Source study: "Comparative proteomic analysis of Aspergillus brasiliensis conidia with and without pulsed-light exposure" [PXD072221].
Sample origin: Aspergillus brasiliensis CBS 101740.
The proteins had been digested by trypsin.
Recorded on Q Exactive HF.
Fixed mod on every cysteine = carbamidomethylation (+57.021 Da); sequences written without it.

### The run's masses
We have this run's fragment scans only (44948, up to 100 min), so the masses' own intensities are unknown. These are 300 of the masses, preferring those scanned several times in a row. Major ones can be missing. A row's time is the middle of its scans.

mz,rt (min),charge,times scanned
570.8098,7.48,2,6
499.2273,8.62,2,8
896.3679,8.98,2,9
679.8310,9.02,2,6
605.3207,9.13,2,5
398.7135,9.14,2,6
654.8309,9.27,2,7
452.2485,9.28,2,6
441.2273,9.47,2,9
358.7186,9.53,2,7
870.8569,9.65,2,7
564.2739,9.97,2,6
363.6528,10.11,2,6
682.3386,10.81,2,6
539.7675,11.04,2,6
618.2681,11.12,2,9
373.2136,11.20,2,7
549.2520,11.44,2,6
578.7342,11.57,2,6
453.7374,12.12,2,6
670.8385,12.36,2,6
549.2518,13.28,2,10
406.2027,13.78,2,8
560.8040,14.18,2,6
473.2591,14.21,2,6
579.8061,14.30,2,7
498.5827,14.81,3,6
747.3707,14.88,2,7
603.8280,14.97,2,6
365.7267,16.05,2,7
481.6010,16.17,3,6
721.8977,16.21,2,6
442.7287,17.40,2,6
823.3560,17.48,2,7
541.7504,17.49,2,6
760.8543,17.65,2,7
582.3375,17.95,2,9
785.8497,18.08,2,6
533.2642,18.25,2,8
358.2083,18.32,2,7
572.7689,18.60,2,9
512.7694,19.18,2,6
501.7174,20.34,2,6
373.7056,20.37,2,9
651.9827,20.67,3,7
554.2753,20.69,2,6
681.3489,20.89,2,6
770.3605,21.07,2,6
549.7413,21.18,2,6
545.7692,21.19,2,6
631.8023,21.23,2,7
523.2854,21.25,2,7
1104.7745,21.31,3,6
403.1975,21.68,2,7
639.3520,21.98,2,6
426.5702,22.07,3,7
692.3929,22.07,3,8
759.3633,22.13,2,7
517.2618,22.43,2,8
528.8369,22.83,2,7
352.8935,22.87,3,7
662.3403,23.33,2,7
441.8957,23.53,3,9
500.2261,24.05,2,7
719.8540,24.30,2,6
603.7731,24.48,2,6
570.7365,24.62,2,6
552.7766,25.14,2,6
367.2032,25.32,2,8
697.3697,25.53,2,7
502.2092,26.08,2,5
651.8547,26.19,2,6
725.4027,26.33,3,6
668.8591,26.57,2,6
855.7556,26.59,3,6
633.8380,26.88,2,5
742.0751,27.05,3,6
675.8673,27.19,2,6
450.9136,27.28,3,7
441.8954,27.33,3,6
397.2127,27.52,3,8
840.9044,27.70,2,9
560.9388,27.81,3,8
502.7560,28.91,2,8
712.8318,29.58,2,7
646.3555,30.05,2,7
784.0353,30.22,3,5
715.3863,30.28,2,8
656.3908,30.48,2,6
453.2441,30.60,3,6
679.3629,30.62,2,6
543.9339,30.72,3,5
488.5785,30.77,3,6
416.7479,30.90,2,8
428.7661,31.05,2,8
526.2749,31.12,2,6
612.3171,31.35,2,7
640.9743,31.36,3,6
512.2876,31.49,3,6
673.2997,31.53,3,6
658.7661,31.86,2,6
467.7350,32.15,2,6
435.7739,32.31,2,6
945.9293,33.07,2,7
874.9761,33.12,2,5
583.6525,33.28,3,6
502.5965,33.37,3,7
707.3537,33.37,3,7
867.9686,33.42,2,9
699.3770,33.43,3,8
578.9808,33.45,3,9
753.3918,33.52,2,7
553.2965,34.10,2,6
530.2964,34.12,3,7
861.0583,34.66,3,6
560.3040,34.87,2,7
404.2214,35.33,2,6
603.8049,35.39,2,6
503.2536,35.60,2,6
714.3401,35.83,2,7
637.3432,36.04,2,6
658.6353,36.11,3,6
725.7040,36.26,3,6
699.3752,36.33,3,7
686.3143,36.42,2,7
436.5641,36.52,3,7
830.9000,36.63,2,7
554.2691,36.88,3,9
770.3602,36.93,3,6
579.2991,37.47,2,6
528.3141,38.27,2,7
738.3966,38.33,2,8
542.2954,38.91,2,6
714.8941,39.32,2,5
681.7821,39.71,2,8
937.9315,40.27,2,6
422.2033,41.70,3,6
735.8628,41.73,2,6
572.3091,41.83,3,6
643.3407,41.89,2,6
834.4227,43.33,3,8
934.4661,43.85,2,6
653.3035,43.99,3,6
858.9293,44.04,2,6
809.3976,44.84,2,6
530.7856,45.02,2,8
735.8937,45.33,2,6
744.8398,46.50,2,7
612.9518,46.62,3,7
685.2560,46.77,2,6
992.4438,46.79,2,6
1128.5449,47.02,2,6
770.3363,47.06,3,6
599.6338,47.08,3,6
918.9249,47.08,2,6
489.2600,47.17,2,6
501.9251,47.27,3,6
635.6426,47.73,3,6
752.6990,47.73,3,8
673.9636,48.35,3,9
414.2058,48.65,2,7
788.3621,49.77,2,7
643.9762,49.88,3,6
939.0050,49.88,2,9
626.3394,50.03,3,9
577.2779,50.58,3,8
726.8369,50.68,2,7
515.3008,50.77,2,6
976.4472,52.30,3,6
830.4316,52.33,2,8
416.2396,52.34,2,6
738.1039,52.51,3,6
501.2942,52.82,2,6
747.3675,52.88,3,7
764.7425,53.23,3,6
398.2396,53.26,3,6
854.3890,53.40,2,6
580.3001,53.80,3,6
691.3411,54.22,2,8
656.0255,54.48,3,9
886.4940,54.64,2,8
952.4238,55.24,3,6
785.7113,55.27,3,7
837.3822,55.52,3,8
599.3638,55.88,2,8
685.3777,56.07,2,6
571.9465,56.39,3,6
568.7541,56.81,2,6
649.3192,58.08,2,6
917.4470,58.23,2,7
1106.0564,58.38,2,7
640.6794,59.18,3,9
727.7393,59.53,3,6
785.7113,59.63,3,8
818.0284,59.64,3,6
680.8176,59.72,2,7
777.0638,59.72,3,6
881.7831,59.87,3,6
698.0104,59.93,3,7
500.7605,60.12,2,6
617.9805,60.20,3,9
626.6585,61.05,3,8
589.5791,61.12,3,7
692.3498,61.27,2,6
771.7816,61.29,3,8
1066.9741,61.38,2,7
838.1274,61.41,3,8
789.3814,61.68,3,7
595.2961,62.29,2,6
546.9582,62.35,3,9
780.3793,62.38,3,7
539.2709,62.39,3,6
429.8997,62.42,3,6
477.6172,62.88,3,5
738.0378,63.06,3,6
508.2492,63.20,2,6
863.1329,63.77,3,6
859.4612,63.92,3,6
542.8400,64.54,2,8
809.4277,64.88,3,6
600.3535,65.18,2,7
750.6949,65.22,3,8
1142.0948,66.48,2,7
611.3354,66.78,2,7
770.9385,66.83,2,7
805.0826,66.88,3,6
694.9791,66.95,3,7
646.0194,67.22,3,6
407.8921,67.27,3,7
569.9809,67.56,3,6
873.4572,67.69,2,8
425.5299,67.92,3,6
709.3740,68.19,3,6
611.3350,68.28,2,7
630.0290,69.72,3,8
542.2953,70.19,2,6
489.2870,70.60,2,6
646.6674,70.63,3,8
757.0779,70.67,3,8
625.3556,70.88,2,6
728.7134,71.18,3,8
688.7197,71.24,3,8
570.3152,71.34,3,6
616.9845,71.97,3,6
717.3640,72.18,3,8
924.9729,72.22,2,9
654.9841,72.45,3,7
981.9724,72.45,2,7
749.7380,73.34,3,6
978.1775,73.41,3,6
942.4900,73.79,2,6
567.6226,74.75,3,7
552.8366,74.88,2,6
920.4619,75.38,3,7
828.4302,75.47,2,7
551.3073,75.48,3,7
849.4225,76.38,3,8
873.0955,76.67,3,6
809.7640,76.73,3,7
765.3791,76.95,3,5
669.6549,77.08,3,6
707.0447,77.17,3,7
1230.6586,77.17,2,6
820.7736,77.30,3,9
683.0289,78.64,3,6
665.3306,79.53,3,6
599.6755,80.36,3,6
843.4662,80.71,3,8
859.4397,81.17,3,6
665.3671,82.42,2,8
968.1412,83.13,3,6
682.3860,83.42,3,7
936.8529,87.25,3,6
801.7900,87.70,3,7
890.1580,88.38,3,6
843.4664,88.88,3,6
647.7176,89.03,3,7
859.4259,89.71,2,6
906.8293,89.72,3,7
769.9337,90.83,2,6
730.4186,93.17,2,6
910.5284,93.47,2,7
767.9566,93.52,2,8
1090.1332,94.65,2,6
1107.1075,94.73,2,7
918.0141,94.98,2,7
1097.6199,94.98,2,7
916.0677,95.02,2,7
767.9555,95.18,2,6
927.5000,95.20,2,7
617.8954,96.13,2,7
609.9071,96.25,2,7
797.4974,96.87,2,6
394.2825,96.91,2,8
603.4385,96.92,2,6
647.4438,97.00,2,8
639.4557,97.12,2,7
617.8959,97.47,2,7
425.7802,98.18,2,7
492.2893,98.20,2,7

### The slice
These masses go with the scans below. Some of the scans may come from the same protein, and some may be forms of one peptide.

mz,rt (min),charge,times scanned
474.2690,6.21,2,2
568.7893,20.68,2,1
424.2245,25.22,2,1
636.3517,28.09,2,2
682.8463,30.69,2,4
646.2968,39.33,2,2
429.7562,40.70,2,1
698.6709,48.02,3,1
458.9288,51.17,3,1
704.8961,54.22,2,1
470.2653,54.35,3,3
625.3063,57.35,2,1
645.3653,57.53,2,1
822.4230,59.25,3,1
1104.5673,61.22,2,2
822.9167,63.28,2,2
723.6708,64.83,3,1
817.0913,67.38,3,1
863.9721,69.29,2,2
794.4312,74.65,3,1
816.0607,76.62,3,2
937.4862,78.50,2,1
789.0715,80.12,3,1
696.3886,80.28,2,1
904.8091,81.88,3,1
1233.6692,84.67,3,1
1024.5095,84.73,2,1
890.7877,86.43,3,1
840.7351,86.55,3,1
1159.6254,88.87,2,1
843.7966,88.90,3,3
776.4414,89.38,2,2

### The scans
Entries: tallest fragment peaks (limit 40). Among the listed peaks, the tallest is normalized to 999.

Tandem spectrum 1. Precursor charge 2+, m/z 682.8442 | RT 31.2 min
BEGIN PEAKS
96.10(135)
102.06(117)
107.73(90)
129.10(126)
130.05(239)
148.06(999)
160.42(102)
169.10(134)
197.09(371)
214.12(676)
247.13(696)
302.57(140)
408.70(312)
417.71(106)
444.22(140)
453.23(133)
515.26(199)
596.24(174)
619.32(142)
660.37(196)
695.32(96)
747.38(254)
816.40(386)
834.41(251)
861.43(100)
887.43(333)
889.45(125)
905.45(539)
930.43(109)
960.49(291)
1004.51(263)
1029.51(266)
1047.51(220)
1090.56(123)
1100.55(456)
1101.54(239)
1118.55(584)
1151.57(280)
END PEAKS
Interpreted peaks: 102.06 is E immonium; 130.05 is y1-18; 148.06 is y1; 197.09 is b2-17; 214.12 is b2; 247.13 is y2; 515.26 is b11-18^2; 619.32 is internal-PVLHGD; 660.37 is b6; 889.45 is b9; 960.49 is b10; 1029.51 is b11-18; 1047.51 is b11; 1090.56 is a12; 1100.55 is b12-18; 1101.54 is b12-17; 1118.55 is b12; 1151.57 is y12
Top candidate: VNPVLHGDGASAVE
Certainty: 99%
Alternative assignments: none found
Protein: Uncharacterized protein (ASPBRDRAFT_52813, A0A1L9UTF4)

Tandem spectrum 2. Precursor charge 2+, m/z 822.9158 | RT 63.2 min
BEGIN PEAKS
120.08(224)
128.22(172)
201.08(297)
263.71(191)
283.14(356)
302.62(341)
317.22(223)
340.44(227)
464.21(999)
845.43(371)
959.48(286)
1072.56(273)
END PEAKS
Interpreted peaks: 201.08 is b2; 317.22 is y3; 845.43 is y8; 959.48 is y9; 1072.56 is y10
Top candidate: EALQMLNGDNELGIK
Certainty: 90%
Alternative assignments: none found
Protein: Uncharacterized protein (ASPBRDRAFT_52813, A0A1L9UTF4)

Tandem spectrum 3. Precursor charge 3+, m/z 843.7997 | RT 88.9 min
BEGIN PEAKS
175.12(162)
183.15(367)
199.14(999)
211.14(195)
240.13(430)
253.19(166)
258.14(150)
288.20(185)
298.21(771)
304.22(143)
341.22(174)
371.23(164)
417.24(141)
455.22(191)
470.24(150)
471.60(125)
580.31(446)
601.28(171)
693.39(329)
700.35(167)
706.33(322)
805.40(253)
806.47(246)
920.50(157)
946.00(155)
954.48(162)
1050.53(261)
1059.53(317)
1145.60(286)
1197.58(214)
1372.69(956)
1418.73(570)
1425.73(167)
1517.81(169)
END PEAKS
Interpreted peaks: -
Top candidate: no reliable match

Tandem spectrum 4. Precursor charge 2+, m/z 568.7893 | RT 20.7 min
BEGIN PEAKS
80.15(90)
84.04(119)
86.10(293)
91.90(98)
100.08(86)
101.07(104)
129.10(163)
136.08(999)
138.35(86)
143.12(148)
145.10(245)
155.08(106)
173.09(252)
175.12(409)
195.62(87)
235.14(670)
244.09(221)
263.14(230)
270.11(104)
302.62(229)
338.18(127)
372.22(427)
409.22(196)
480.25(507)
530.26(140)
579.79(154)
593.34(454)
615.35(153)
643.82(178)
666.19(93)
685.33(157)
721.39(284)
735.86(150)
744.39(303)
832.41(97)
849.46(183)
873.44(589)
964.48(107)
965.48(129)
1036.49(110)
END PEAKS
Interpreted peaks: 84.04 is Q-17 immonium; 86.10 is L/I immonium; 101.07 is Q immonium; 136.08 is Y immonium; 145.10 is a2; 155.08 is b2-18; 173.09 is b2; 175.12 is y1; 244.09 is internal-DQ; 270.11 is b3-18; 338.18 is y2; 409.22 is y3; 480.25 is y4; 593.34 is y5; 721.39 is y6; 849.46 is y7; 964.48 is y8; 965.48 is y8+i
Top candidate: ATDQQIAAYR
Certainty: 99%
Alternative assignments: none found
Protein: VWFA domain-containing protein (ASPBRDRAFT_178676, A0A1L9UGZ4)

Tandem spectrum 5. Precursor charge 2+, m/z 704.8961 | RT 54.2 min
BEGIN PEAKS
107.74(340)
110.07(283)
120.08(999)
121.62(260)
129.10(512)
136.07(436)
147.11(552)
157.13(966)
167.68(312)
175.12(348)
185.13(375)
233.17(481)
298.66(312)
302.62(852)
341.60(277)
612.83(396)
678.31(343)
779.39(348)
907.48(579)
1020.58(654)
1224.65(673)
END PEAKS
Interpreted peaks: 120.08 is F immonium; 129.10 is y1-18; 147.11 is y1; 157.13 is a2; 185.13 is b2; 612.83 is y10^2; 779.39 is y6; 907.48 is y7; 1020.58 is y8; 1224.65 is y10
Top candidate: AIGFIKENLFEK
Certainty: 90%
Alternative assignments: none found
Protein: Spermatogenesis-associated protein 20-like TRX domain-containing protein (ASPBRDRAFT_194611, A0A1L9UPU2)

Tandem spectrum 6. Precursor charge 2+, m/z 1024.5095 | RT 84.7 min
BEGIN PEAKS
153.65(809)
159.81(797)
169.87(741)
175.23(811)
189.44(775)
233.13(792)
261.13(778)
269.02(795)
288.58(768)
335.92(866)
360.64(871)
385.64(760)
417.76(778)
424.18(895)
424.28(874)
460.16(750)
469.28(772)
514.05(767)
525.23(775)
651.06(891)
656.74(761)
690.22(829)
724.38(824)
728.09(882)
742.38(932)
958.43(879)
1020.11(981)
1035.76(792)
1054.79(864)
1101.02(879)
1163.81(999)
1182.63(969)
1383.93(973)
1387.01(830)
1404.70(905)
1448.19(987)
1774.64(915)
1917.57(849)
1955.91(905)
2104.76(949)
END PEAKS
Interpreted peaks: 233.13 is a2; 261.13 is b2; 424.18 is b3; 742.38 is y6; 1182.63 is y10
Top candidate: M[Oxidation]LYDQAQLLDVYVDAFK
Certainty: 90%
Alternative assignments: none found
Protein: Spermatogenesis-associated protein 20-like TRX domain-containing protein (ASPBRDRAFT_194611, A0A1L9UPU2)

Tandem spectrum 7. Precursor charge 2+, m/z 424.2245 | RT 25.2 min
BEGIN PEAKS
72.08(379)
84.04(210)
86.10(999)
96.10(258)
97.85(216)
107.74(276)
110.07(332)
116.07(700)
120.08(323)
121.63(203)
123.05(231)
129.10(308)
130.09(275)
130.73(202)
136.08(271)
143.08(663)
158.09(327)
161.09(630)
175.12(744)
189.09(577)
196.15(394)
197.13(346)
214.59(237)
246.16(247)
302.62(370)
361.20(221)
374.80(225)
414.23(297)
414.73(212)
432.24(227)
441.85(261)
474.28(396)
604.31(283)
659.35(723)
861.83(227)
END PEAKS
Interpreted peaks: 84.04 is Q-17 immonium; 86.10 is L/I immonium; 158.09 is y1-17; 161.09 is a2; 175.12 is y1; 189.09 is b2; 361.20 is y2; 474.28 is y3; 659.35 is y5
Top candidate: STGQLWR
Certainty: 90%
Alternative assignments: none found
Protein: Spermatogenesis-associated protein 20-like TRX domain-containing protein (ASPBRDRAFT_194611, A0A1L9UPU2)

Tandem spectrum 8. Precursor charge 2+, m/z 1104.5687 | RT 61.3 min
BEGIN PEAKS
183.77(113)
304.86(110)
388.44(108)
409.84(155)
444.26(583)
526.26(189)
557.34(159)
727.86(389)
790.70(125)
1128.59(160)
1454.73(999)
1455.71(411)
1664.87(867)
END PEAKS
Interpreted peaks: 444.26 is y4; 526.26 is b7-18; 557.34 is y5; 727.86 is y14^2; 1128.59 is y11; 1454.73 is y14; 1664.87 is y16
Top candidate: GSAAGSLPIPNDAGNTVEIPATR
Certainty: 60%
Alternative assignments: none found
Protein: Uncharacterized protein (ASPBRDRAFT_52813, A0A1L9UTF4), if the peptide is right

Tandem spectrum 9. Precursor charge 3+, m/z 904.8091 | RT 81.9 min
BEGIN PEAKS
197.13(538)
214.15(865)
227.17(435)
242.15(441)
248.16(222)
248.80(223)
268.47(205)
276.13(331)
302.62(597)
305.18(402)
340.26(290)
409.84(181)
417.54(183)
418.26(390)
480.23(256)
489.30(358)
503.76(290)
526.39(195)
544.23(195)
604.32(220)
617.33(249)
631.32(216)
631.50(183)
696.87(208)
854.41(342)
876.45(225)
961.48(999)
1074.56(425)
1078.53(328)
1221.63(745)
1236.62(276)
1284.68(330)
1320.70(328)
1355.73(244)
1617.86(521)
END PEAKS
Interpreted peaks: 214.15 is a2; 242.15 is b2; 248.16 is y2; 276.13 is internal-FQ; 305.18 is y3; 418.26 is y4; 489.30 is y5; 503.76 is b9-18^2; 604.32 is y6; 631.32 is b12-18^2; 696.87 is b13^2; 961.48 is y9; 1074.56 is y10; 1078.53 is b10-17; 1221.63 is y11; 1320.70 is y12; 1617.86 is y15
Top candidate: QIFQVAAEHAPSIVFIDEIDAIGTK
Certainty: 90%
Alternative assignments: none found
Protein: 26S proteasome regulatory subunit 4 homolog (ASPBRDRAFT_57964, A0A1L9UAB2)

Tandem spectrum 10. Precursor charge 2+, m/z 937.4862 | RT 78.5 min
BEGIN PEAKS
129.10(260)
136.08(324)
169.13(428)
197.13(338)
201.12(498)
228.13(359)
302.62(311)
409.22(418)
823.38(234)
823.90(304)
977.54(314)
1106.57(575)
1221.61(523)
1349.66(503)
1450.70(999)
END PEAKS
Interpreted peaks: 169.13 is internal-PV-28; 197.13 is internal-PV; 201.12 is internal-VT; 228.13 is b2; 409.22 is y3; 823.90 is y14^2; 977.54 is y8; 1106.57 is y9; 1221.61 is y10; 1349.66 is y11; 1450.70 is y12
Top candidate: LNPVTQDEDLNLIFSR
Certainty: 90%
Alternative assignments: none found
Protein: Peptidyl-prolyl cis-trans isomerase (ASPBRDRAFT_137676, A0A1L9U4K5)

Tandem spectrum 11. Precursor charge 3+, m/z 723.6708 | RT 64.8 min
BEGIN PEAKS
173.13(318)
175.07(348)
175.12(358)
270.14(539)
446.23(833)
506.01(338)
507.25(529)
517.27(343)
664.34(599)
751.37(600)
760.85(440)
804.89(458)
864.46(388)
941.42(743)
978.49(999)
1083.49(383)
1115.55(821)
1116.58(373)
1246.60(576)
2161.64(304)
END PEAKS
Interpreted peaks: 175.07 is b2; 175.12 is y1; 270.14 is b3-18; 446.23 is y4; 517.27 is y5; 664.34 is y6; 751.37 is y7; 760.85 is y13-17^2; 804.89 is y14^2; 864.46 is y8; 941.42 is y17^2; 978.49 is y9; 1115.55 is y10; 1246.60 is y11
Top candidate: SSISDAAQYMHNLSFAPSSR
Certainty: 99%
Alternative assignments: none found
Protein: Uncharacterized protein (ASPBRDRAFT_52813, A0A1L9UTF4)

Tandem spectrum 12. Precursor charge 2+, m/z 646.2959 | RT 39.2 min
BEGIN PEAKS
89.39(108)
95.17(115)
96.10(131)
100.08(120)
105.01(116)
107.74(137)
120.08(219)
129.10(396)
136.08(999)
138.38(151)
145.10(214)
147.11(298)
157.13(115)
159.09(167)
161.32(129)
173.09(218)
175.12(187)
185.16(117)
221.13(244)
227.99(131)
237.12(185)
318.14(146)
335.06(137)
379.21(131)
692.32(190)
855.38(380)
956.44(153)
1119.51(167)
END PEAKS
Interpreted peaks: 129.10 is y1-18; 136.08 is Y immonium; 145.10 is a2; 147.11 is y1; 173.09 is b2; 318.14 is b3-18; 692.32 is y6; 855.38 is y7; 956.44 is y8; 1119.51 is y9
Top candidate: ATYTYADEVMK
Certainty: 99%
Alternative assignments: none found
Protein: Uncharacterized protein (ASPBRDRAFT_52813, A0A1L9UTF4)

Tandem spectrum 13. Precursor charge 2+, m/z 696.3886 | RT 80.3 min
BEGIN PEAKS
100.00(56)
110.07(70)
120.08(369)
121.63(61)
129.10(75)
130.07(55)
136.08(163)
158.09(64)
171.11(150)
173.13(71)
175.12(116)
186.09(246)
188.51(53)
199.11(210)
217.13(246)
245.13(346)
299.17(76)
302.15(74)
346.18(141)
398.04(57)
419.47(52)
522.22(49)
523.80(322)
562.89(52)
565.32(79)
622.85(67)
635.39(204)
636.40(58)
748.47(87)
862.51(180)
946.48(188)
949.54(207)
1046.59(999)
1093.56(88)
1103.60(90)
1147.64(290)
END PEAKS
Interpreted peaks: 120.08 is F immonium; 158.09 is y1-17; 171.11 is internal-PT-28; 175.12 is y1; 199.11 is internal-PT; 217.13 is a2; 245.13 is b2; 346.18 is b3; 523.80 is y9^2; 565.32 is y10-18^2; 622.85 is y11^2; 635.39 is y5; 748.47 is y6; 862.51 is y7; 949.54 is y8; 1046.59 is y9; 1147.64 is y10
Top candidate: FPTPSNLSFLLR
Certainty: 99%
Alternative assignments: none found
Protein: Spermatogenesis-associated protein 20-like TRX domain-containing protein (ASPBRDRAFT_194611, A0A1L9UPU2)

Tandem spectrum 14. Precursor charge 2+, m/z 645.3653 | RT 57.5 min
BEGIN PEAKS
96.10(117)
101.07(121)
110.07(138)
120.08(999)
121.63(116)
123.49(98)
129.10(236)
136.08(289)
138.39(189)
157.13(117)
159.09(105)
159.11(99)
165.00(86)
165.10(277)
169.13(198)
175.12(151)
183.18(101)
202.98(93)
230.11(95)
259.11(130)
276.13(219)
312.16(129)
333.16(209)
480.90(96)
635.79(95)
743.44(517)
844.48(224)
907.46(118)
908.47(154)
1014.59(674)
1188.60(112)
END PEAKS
Interpreted peaks: 101.07 is Q immonium; 120.08 is F immonium; 175.12 is y1; 259.11 is b2-17; 276.13 is b2; 333.16 is b3; 743.44 is y7; 844.48 is y8; 1014.59 is y10
Top candidate: FQGLTPLGTSLR
Certainty: 90%
Alternative assignments: none found
Protein: VWFA domain-containing protein (ASPBRDRAFT_178676, A0A1L9UGZ4)

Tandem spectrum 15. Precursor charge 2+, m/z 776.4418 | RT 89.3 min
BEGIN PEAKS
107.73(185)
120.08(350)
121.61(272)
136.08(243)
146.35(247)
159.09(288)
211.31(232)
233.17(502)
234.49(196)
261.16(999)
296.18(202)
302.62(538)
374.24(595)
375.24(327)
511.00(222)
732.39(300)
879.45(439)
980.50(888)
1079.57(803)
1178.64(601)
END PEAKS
Interpreted peaks: 120.08 is F immonium; 233.17 is a2; 261.16 is b2; 374.24 is b3; 375.24 is y3; 732.39 is y6; 879.45 is y7; 980.50 is y8; 1079.57 is y9; 1178.64 is y10
Top candidate: FLIVVTFIEDSLR
Certainty: 99%
Alternative assignments: none found
Protein: Surfeit locus protein 4 (ASPBRDRAFT_121572, A0A1L9UQF8)

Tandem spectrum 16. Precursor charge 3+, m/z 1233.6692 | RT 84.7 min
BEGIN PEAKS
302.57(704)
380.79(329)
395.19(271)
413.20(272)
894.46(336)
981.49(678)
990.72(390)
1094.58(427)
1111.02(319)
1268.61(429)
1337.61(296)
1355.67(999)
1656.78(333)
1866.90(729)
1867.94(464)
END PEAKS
Interpreted peaks: 413.20 is internal-PLDS; 894.46 is y8; 981.49 is y9; 1094.58 is y10; 1111.02 is y22^2; 1355.67 is y13; 1656.78 is y16; 1866.90 is y18
Top candidate: LQKPVLVIAITDGQPAGEPLDSVSSSISYAVSEVAR selected as M+2
Certainty: 60%
Alternative assignments: none found
Protein: VWFA domain-containing protein (ASPBRDRAFT_178676, A0A1L9UGZ4), if the peptide is right

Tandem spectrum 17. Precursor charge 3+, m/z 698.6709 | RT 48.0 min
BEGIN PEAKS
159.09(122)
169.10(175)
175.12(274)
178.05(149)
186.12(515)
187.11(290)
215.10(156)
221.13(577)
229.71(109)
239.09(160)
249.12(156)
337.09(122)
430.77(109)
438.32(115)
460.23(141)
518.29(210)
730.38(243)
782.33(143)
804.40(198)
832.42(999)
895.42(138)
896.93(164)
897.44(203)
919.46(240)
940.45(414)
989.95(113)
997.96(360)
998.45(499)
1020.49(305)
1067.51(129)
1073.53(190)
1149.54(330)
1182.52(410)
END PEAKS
Interpreted peaks: 175.12 is y1; 186.12 is y3-18^2; 187.11 is a2; 215.10 is b2; 221.13 is internal-FT-28; 249.12 is internal-FT; 518.29 is y4; 730.38 is y12^2; 832.42 is y14^2; 896.93 is y15^2; 897.44 is y15^2+i; 940.45 is y16^2; 997.96 is y17^2; 1073.53 is y9
Top candidate: VDSEGFTERPETIDEITR
Certainty: 90%
Alternative assignments: none found
Protein: MHD domain-containing protein (ASPBRDRAFT_53717, A0A1L9UPM9)

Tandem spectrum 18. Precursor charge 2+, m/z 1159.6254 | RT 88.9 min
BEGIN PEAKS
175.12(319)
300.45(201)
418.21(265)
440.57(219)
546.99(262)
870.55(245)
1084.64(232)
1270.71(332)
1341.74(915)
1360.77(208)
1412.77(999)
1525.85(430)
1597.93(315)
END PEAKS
Interpreted peaks: 175.12 is y1; 418.21 is y4; 870.55 is y8; 1084.64 is y10; 1270.71 is y12; 1341.74 is y13; 1412.77 is y14
Top candidate: IYTDASAALAAADVDLLLLGADR
Certainty: 90%
Alternative assignments: none found
Protein: Nudix hydrolase domain-containing protein (ASPBRDRAFT_117170, A0A1L9UY41)

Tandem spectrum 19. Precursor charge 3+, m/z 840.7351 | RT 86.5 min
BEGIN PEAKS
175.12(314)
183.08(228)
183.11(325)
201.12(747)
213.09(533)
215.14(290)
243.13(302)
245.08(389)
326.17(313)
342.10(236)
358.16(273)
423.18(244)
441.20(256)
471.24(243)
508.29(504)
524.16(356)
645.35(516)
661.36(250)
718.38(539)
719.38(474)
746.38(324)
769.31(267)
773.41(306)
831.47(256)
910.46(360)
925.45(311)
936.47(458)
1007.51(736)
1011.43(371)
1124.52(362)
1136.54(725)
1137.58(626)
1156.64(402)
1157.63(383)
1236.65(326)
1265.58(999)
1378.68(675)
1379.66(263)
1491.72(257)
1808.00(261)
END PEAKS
Interpreted peaks: 175.12 is y1; 183.08 is b2-17; 215.14 is internal-LE-28; 243.13 is internal-LE; 245.08 is internal-DE; 358.16 is internal-EDL; 471.24 is internal-LDLE; 508.29 is y4; 645.35 is y5; 746.38 is y12^2; 769.31 is b7-18; 773.41 is y6; 936.47 is y7; 1007.51 is y8; 1011.43 is b9-18; 1124.52 is b10-18; 1136.54 is y9; 1265.58 is y10; 1378.68 is y11
Top candidate: QADEDLDLELLEEAYQHFVSR
Certainty: 99%
Alternative assignments: none found
Protein: Spermatogenesis-associated protein 20-like TRX domain-containing protein (ASPBRDRAFT_194611, A0A1L9UPU2)

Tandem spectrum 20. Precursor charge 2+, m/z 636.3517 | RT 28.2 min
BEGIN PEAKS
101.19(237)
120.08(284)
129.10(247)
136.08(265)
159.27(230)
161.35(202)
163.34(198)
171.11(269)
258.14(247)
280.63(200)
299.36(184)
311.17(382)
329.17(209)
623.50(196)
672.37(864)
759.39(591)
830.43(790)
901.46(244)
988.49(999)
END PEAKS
Interpreted peaks: 129.10 is y1-18; 171.11 is b2; 258.14 is internal-GIS; 672.37 is y6; 759.39 is y7; 830.43 is y8; 901.46 is y9; 988.49 is y10
Top candidate: LGISAASPSNQVK
Certainty: 99%
Alternative assignments: none found
Protein: MHD domain-containing protein (ASPBRDRAFT_53717, A0A1L9UPM9)

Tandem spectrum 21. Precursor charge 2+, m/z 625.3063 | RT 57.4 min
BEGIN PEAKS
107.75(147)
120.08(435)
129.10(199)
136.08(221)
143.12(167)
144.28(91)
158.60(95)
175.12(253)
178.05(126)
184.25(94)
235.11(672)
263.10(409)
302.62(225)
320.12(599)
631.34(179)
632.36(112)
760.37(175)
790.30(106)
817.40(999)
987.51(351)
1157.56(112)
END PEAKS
Interpreted peaks: 120.08 is F immonium; 175.12 is y1; 235.11 is a2; 263.10 is b2; 320.12 is b3; 631.34 is y5; 760.37 is y6; 817.40 is y7; 987.51 is y9
Top candidate: DFGLGEEEVVR
Certainty: 99%
Alternative assignments: none found
Protein: Spermatogenesis-associated protein 20-like TRX domain-containing protein (ASPBRDRAFT_194611, A0A1L9UPU2)

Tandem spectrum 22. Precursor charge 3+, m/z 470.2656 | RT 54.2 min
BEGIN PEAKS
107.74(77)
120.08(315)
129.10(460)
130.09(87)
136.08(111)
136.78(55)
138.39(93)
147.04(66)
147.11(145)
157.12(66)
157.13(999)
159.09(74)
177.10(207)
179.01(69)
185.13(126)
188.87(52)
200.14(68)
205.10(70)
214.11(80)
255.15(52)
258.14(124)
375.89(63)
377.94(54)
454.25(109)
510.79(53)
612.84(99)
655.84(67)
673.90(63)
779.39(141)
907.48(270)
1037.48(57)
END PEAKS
Same neutral mass as scan 5, at another charge and at about the same time. The peaks in common include that scan's b2, y1, y6, y7 and y10^2.
Interpreted peaks: 120.08 is F immonium; 129.10 is y1-18; 130.09 is y1-17; 147.11 is y1; 157.13 is a2; 177.10 is internal-GF-28; 185.13 is b2; 205.10 is internal-GF; 258.14 is y2-18; 454.25 is y7^2; 510.79 is y8^2; 612.84 is y10^2; 779.39 is y6; 907.48 is y7
Top candidate: AIGFIKENLFEK
Certainty: 90%
Alternative assignments: none found
Protein: Spermatogenesis-associated protein 20-like TRX domain-containing protein (ASPBRDRAFT_194611, A0A1L9UPU2)

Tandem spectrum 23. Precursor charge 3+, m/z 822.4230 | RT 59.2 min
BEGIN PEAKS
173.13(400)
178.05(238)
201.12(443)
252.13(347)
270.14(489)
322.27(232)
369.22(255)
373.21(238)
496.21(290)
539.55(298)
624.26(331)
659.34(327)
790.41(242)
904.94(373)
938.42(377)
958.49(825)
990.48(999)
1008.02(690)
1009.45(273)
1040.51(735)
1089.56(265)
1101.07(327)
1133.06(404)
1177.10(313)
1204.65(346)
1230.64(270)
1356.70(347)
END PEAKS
Interpreted peaks: 173.13 is a2; 201.12 is b2; 270.14 is b3-18; 369.22 is b4-18; 373.21 is internal-SSVV; 496.21 is y4; 624.26 is y5; 659.34 is y6-64; 938.42 is y8; 958.49 is y18-64^2; 990.48 is y18^2; 1009.45 is y9; 1089.56 is y20^2; 1101.07 is y21-64^2; 1133.06 is y21^2; 1230.64 is b12
Top candidate: LSSVVTADVSRDILASQVQDM[Oxidation]SK
Certainty: 90%
Alternative assignments: none found
Protein: Uncharacterized protein (ASPBRDRAFT_52813, A0A1L9UTF4)

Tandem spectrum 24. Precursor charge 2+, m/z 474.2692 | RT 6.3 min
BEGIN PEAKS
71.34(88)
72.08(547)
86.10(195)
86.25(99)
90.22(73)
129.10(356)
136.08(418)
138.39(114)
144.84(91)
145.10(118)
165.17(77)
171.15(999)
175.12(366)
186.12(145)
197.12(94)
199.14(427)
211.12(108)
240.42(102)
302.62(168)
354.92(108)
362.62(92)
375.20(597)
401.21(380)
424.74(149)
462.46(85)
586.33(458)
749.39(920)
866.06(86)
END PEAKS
Interpreted peaks: 72.08 is V immonium; 136.08 is Y immonium; 171.15 is a2; 175.12 is y1; 186.12 is internal-GK; 199.14 is b2; 375.20 is y6^2; 401.21 is y3; 424.74 is y7^2; 586.33 is y5; 749.39 is y6
Top candidate: VVYGKPER
Certainty: 99%
Alternative assignments: none found
Protein: Uncharacterized protein (ASPBRDRAFT_52813, A0A1L9UTF4)

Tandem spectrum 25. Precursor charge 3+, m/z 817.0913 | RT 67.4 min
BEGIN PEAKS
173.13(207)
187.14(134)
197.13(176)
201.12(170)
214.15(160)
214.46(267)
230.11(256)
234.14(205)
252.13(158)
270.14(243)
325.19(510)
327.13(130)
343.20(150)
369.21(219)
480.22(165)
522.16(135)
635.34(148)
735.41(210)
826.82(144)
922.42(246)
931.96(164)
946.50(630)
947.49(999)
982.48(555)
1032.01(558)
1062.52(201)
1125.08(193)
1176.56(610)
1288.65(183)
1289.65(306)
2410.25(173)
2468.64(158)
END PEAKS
Relative to scan 23, the neutral mass is about 16.00 Da lighter. The peaks in common include that scan's b2. Moved by the same mass, divided by the ion's charge: that scan's y4 to 480.22, y8 to 922.42, y18^2 to 982.48, y21^2 to 1125.08.
Interpreted peaks: 173.13 is a2; 201.12 is b2; 234.14 is y2; 270.14 is b3-18; 369.21 is b4-18; 480.22 is y4; 922.42 is y8; 931.96 is y17^2; 982.48 is y18^2; 1032.01 is y19^2; 1125.08 is y21^2
Top candidate: LSSVVTADVSRDILASQVQDMSK
Certainty: 90%
Alternative assignments: none found
Protein: Uncharacterized protein (ASPBRDRAFT_52813, A0A1L9UTF4)

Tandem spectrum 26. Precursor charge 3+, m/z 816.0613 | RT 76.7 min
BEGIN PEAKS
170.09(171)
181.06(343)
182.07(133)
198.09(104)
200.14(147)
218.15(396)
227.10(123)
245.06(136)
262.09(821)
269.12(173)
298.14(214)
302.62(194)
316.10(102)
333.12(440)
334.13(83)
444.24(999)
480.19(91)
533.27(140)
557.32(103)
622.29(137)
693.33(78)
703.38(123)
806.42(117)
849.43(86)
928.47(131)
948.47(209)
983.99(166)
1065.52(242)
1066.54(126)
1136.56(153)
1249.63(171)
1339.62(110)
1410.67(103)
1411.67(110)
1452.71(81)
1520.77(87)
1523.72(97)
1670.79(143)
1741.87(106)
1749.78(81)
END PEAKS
Interpreted peaks: 198.09 is b2-64; 200.14 is y2-18; 218.15 is y2; 227.10 is internal-PE; 245.06 is b2-17; 262.09 is b2; 269.12 is b3-64; 298.14 is internal-PEA; 316.10 is b3-17; 333.12 is b3; 444.24 is y4; 480.19 is b4; 533.27 is y10^2; 557.32 is y5; 703.38 is y14^2; 928.47 is y9; 948.47 is y18^2; 983.99 is y19^2; 1065.52 is y10; 1136.56 is y11; 1249.63 is y12; 1520.77 is y15
Top candidate: NM[Oxidation]AFAFDIDGVLAHGNEAIPEAK
Certainty: 99%
Alternative assignments: none found
Protein: Uncharacterized protein (ASPBRDRAFT_52813, A0A1L9UTF4)

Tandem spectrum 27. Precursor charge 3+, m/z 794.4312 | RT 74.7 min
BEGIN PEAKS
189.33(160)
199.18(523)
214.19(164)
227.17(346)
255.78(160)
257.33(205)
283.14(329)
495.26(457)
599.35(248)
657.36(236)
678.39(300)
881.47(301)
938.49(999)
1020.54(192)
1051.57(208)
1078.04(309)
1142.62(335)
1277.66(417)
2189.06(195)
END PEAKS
Interpreted peaks: 199.18 is a2; 227.17 is b2; 495.26 is y4; 599.35 is b5; 678.39 is b6-18; 881.47 is y8; 938.49 is y9; 1051.57 is y10; 1078.04 is y20^2; 1142.62 is b10
Top candidate: ILESRPLFEGTSIGSSIVSNFK
Certainty: 90%
Alternative assignments: none found
Protein: Nudix hydrolase domain-containing protein (ASPBRDRAFT_117170, A0A1L9UY41)

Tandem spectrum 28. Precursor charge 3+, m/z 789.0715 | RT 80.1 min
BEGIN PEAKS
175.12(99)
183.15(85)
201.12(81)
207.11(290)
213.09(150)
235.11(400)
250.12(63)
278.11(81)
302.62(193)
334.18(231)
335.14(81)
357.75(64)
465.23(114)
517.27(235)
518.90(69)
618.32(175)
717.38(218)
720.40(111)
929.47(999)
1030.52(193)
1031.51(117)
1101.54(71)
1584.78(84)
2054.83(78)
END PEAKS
Interpreted peaks: 175.12 is y1; 201.12 is internal-VT; 207.11 is a2; 213.09 is internal-PD; 235.11 is b2; 250.12 is internal-YN-28; 278.11 is internal-YN; 334.18 is b3; 465.23 is y9^2; 517.27 is y5; 618.32 is y6; 717.38 is y7; 929.47 is y9; 1030.52 is y10; 1101.54 is y11
Top candidate: SFVVGELALAYNATPDVTPGSTR
Certainty: 90%
Alternative assignments: none found
Protein: MHD domain-containing protein (ASPBRDRAFT_53717, A0A1L9UPM9)

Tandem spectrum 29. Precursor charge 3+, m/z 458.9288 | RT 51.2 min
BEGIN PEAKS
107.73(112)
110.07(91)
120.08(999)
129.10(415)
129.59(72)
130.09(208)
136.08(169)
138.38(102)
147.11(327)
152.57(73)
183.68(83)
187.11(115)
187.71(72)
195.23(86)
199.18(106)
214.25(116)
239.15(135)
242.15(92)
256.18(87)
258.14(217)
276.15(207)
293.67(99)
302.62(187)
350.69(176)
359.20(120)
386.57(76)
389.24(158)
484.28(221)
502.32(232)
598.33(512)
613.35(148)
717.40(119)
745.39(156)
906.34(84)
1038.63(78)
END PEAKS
Interpreted peaks: 120.08 is b2-17^2; 129.10 is y1-18; 130.09 is y1-17; 147.11 is y1; 239.15 is b2-17; 242.15 is internal-QI; 256.18 is b2; 258.14 is y2-18; 276.15 is y2; 389.24 is y3; 484.28 is b4; 502.32 is y4; 598.33 is b5; 613.35 is y5-17; 717.40 is a6; 745.39 is b6
Top candidate: VRLDNFQILEK
Certainty: 99%
Alternative assignments: none found
Protein: MHD domain-containing protein (ASPBRDRAFT_53717, A0A1L9UPM9)

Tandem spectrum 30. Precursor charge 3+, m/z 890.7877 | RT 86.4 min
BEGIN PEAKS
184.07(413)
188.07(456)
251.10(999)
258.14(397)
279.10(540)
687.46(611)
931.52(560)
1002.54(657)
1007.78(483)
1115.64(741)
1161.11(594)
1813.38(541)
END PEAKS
Interpreted peaks: 251.10 is a2; 279.10 is b2; 687.46 is y6; 931.52 is y8; 1002.54 is y9; 1115.64 is y10; 1161.11 is y20^2
Top candidate: DYATDM[Oxidation]QLIM[Oxidation]DLLLAEDGKLLTR
Certainty: 90%
Alternative assignments: none found
Protein: Uncharacterized protein (ASPBRDRAFT_52813, A0A1L9UTF4)

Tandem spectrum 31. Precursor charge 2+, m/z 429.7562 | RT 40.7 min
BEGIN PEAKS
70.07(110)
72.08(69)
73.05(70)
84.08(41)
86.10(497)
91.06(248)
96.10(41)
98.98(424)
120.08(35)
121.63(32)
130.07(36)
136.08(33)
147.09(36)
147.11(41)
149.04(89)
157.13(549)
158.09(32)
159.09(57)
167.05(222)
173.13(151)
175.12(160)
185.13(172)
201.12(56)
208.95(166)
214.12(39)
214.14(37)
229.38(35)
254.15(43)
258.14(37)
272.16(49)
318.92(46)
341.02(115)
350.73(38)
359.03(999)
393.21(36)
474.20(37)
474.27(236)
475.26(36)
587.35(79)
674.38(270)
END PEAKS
Interpreted peaks: 86.10 is L/I immonium; 157.13 is a2; 158.09 is y1-17; 175.12 is y1; 185.13 is b2; 254.15 is b3-18; 258.14 is internal-SLG; 272.16 is b3; 474.27 is y4; 587.35 is y5; 674.38 is y6
Top candidate: ALSLGLER
Certainty: 95%
Alternative assignments: none found
Protein: Nudix hydrolase domain-containing protein (ASPBRDRAFT_117170, A0A1L9UY41)

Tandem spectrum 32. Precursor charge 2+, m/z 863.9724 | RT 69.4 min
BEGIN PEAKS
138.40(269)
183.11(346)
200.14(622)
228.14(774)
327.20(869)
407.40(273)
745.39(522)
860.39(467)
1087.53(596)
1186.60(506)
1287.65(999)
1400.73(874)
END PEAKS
Interpreted peaks: 200.14 is a2; 228.14 is b2; 327.20 is b3; 745.39 is y7; 860.39 is y8; 1087.53 is y10; 1186.60 is y11; 1287.65 is y12; 1400.73 is y13
Top candidate: NLVLTVNLDTSPVEGR
Certainty: 90%
Alternative assignments: none found
Protein: MHD domain-containing protein (ASPBRDRAFT_53717, A0A1L9UPM9)

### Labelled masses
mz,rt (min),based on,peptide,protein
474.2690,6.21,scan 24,VVYGKPER,Uncharacterized protein (A0A1L9UTF4)
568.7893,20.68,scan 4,ATDQQIAAYR,VWFA domain-containing protein (A0A1L9UGZ4)
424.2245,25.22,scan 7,STGQLWR,Spermatogenesis-associated protein 20-like TRX domain-containing protein (A0A1L9UPU2)
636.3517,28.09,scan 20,LGISAASPSNQVK,MHD domain-containing protein (A0A1L9UPM9)
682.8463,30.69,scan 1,VNPVLHGDGASAVE,Uncharacterized protein (A0A1L9UTF4)
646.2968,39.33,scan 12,ATYTYADEVMK,Uncharacterized protein (A0A1L9UTF4)
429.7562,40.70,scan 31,ALSLGLER,Nudix hydrolase domain-containing protein (A0A1L9UY41)
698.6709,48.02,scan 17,VDSEGFTERPETIDEITR,MHD domain-containing protein (A0A1L9UPM9)
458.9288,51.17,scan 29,VRLDNFQILEK,MHD domain-containing protein (A0A1L9UPM9)
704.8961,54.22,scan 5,AIGFIKENLFEK,Spermatogenesis-associated protein 20-like TRX domain-containing protein (A0A1L9UPU2)
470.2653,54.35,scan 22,AIGFIKENLFEK,Spermatogenesis-associated protein 20-like TRX domain-containing protein (A0A1L9UPU2)
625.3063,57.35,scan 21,DFGLGEEEVVR,Spermatogenesis-associated protein 20-like TRX domain-containing protein (A0A1L9UPU2)
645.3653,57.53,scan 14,FQGLTPLGTSLR,VWFA domain-containing protein (A0A1L9UGZ4)
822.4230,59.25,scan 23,LSSVVTADVSRDILASQVQDM[Oxidation]SK,Uncharacterized protein (A0A1L9UTF4)
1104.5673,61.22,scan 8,GSAAGSLPIPNDAGNTVEIPATR (uncertain),"Uncharacterized protein (A0A1L9UTF4), if the peptide is right"
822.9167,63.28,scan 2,EALQMLNGDNELGIK,Uncharacterized protein (A0A1L9UTF4)
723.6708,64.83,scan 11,SSISDAAQYMHNLSFAPSSR,Uncharacterized protein (A0A1L9UTF4)
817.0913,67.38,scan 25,LSSVVTADVSRDILASQVQDMSK,Uncharacterized protein (A0A1L9UTF4)
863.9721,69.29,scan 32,NLVLTVNLDTSPVEGR,MHD domain-containing protein (A0A1L9UPM9)
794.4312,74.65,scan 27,ILESRPLFEGTSIGSSIVSNFK,Nudix hydrolase domain-containing protein (A0A1L9UY41)
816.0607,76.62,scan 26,NM[Oxidation]AFAFDIDGVLAHGNEAIPEAK,Uncharacterized protein (A0A1L9UTF4)
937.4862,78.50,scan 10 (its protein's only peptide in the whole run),LNPVTQDEDLNLIFSR,Peptidyl-prolyl cis-trans isomerase (A0A1L9U4K5) (rests on one peptide)
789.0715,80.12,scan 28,SFVVGELALAYNATPDVTPGSTR,MHD domain-containing protein (A0A1L9UPM9)
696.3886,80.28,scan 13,FPTPSNLSFLLR,Spermatogenesis-associated protein 20-like TRX domain-containing protein (A0A1L9UPU2)
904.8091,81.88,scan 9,QIFQVAAEHAPSIVFIDEIDAIGTK,26S proteasome regulatory subunit 4 homolog (A0A1L9UAB2)
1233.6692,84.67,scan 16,LQKPVLVIAITDGQPAGEPLDSVSSSISYAVSEVAR selected as M+2 (uncertain),"VWFA domain-containing protein (A0A1L9UGZ4), if the peptide is right"
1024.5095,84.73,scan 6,M[Oxidation]LYDQAQLLDVYVDAFK,Spermatogenesis-associated protein 20-like TRX domain-containing protein (A0A1L9UPU2)
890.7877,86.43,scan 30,DYATDM[Oxidation]QLIM[Oxidation]DLLLAEDGKLLTR,Uncharacterized protein (A0A1L9UTF4)
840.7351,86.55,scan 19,QADEDLDLELLEEAYQHFVSR,Spermatogenesis-associated protein 20-like TRX domain-containing protein (A0A1L9UPU2)
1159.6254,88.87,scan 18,IYTDASAALAAADVDLLLLGADR,Nudix hydrolase domain-containing protein (A0A1L9UY41)
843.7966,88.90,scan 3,unassigned,-
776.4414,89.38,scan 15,FLIVVTFIEDSLR,Surfeit locus protein 4 (A0A1L9UQF8)

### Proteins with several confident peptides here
- Scans 1, 2, 11, 12, 23, 24, 25, 26 and 30: 8 peptides of Uncharacterized protein (ASPBRDRAFT_52813, A0A1L9UTF4). These scans cover residues 50-69, 93-115, 123-160, 281-303, 357-375 and 463-476 of its 476 residues. Scan 8 may belong here too.
- Scans 4 and 14: 2 peptides of VWFA domain-containing protein (ASPBRDRAFT_178676, A0A1L9UGZ4). These scans cover residues 111-120 and 251-262 of its 523 residues. Scan 16 may belong here too.
- Scans 5, 6, 7, 13, 19, 21 and 22: 6 peptides of Spermatogenesis-associated protein 20-like TRX domain-containing protein (ASPBRDRAFT_194611, A0A1L9UPU2). These scans cover residues 202-222, 236-247, 308-324, 436-446 and 509-527 of its 784 residues.
- Scans 17, 20, 28, 29 and 32: 5 peptides of MHD domain-containing protein (ASPBRDRAFT_53717, A0A1L9UPM9). These scans cover residues 416-433, 593-626, 720-735 and 808-820 of its 860 residues.
- Scans 18, 27 and 31: 3 peptides of Nudix hydrolase domain-containing protein (ASPBRDRAFT_117170, A0A1L9UY41). These scans cover residues 175-182, 341-362 and 377-399 of its 534 residues.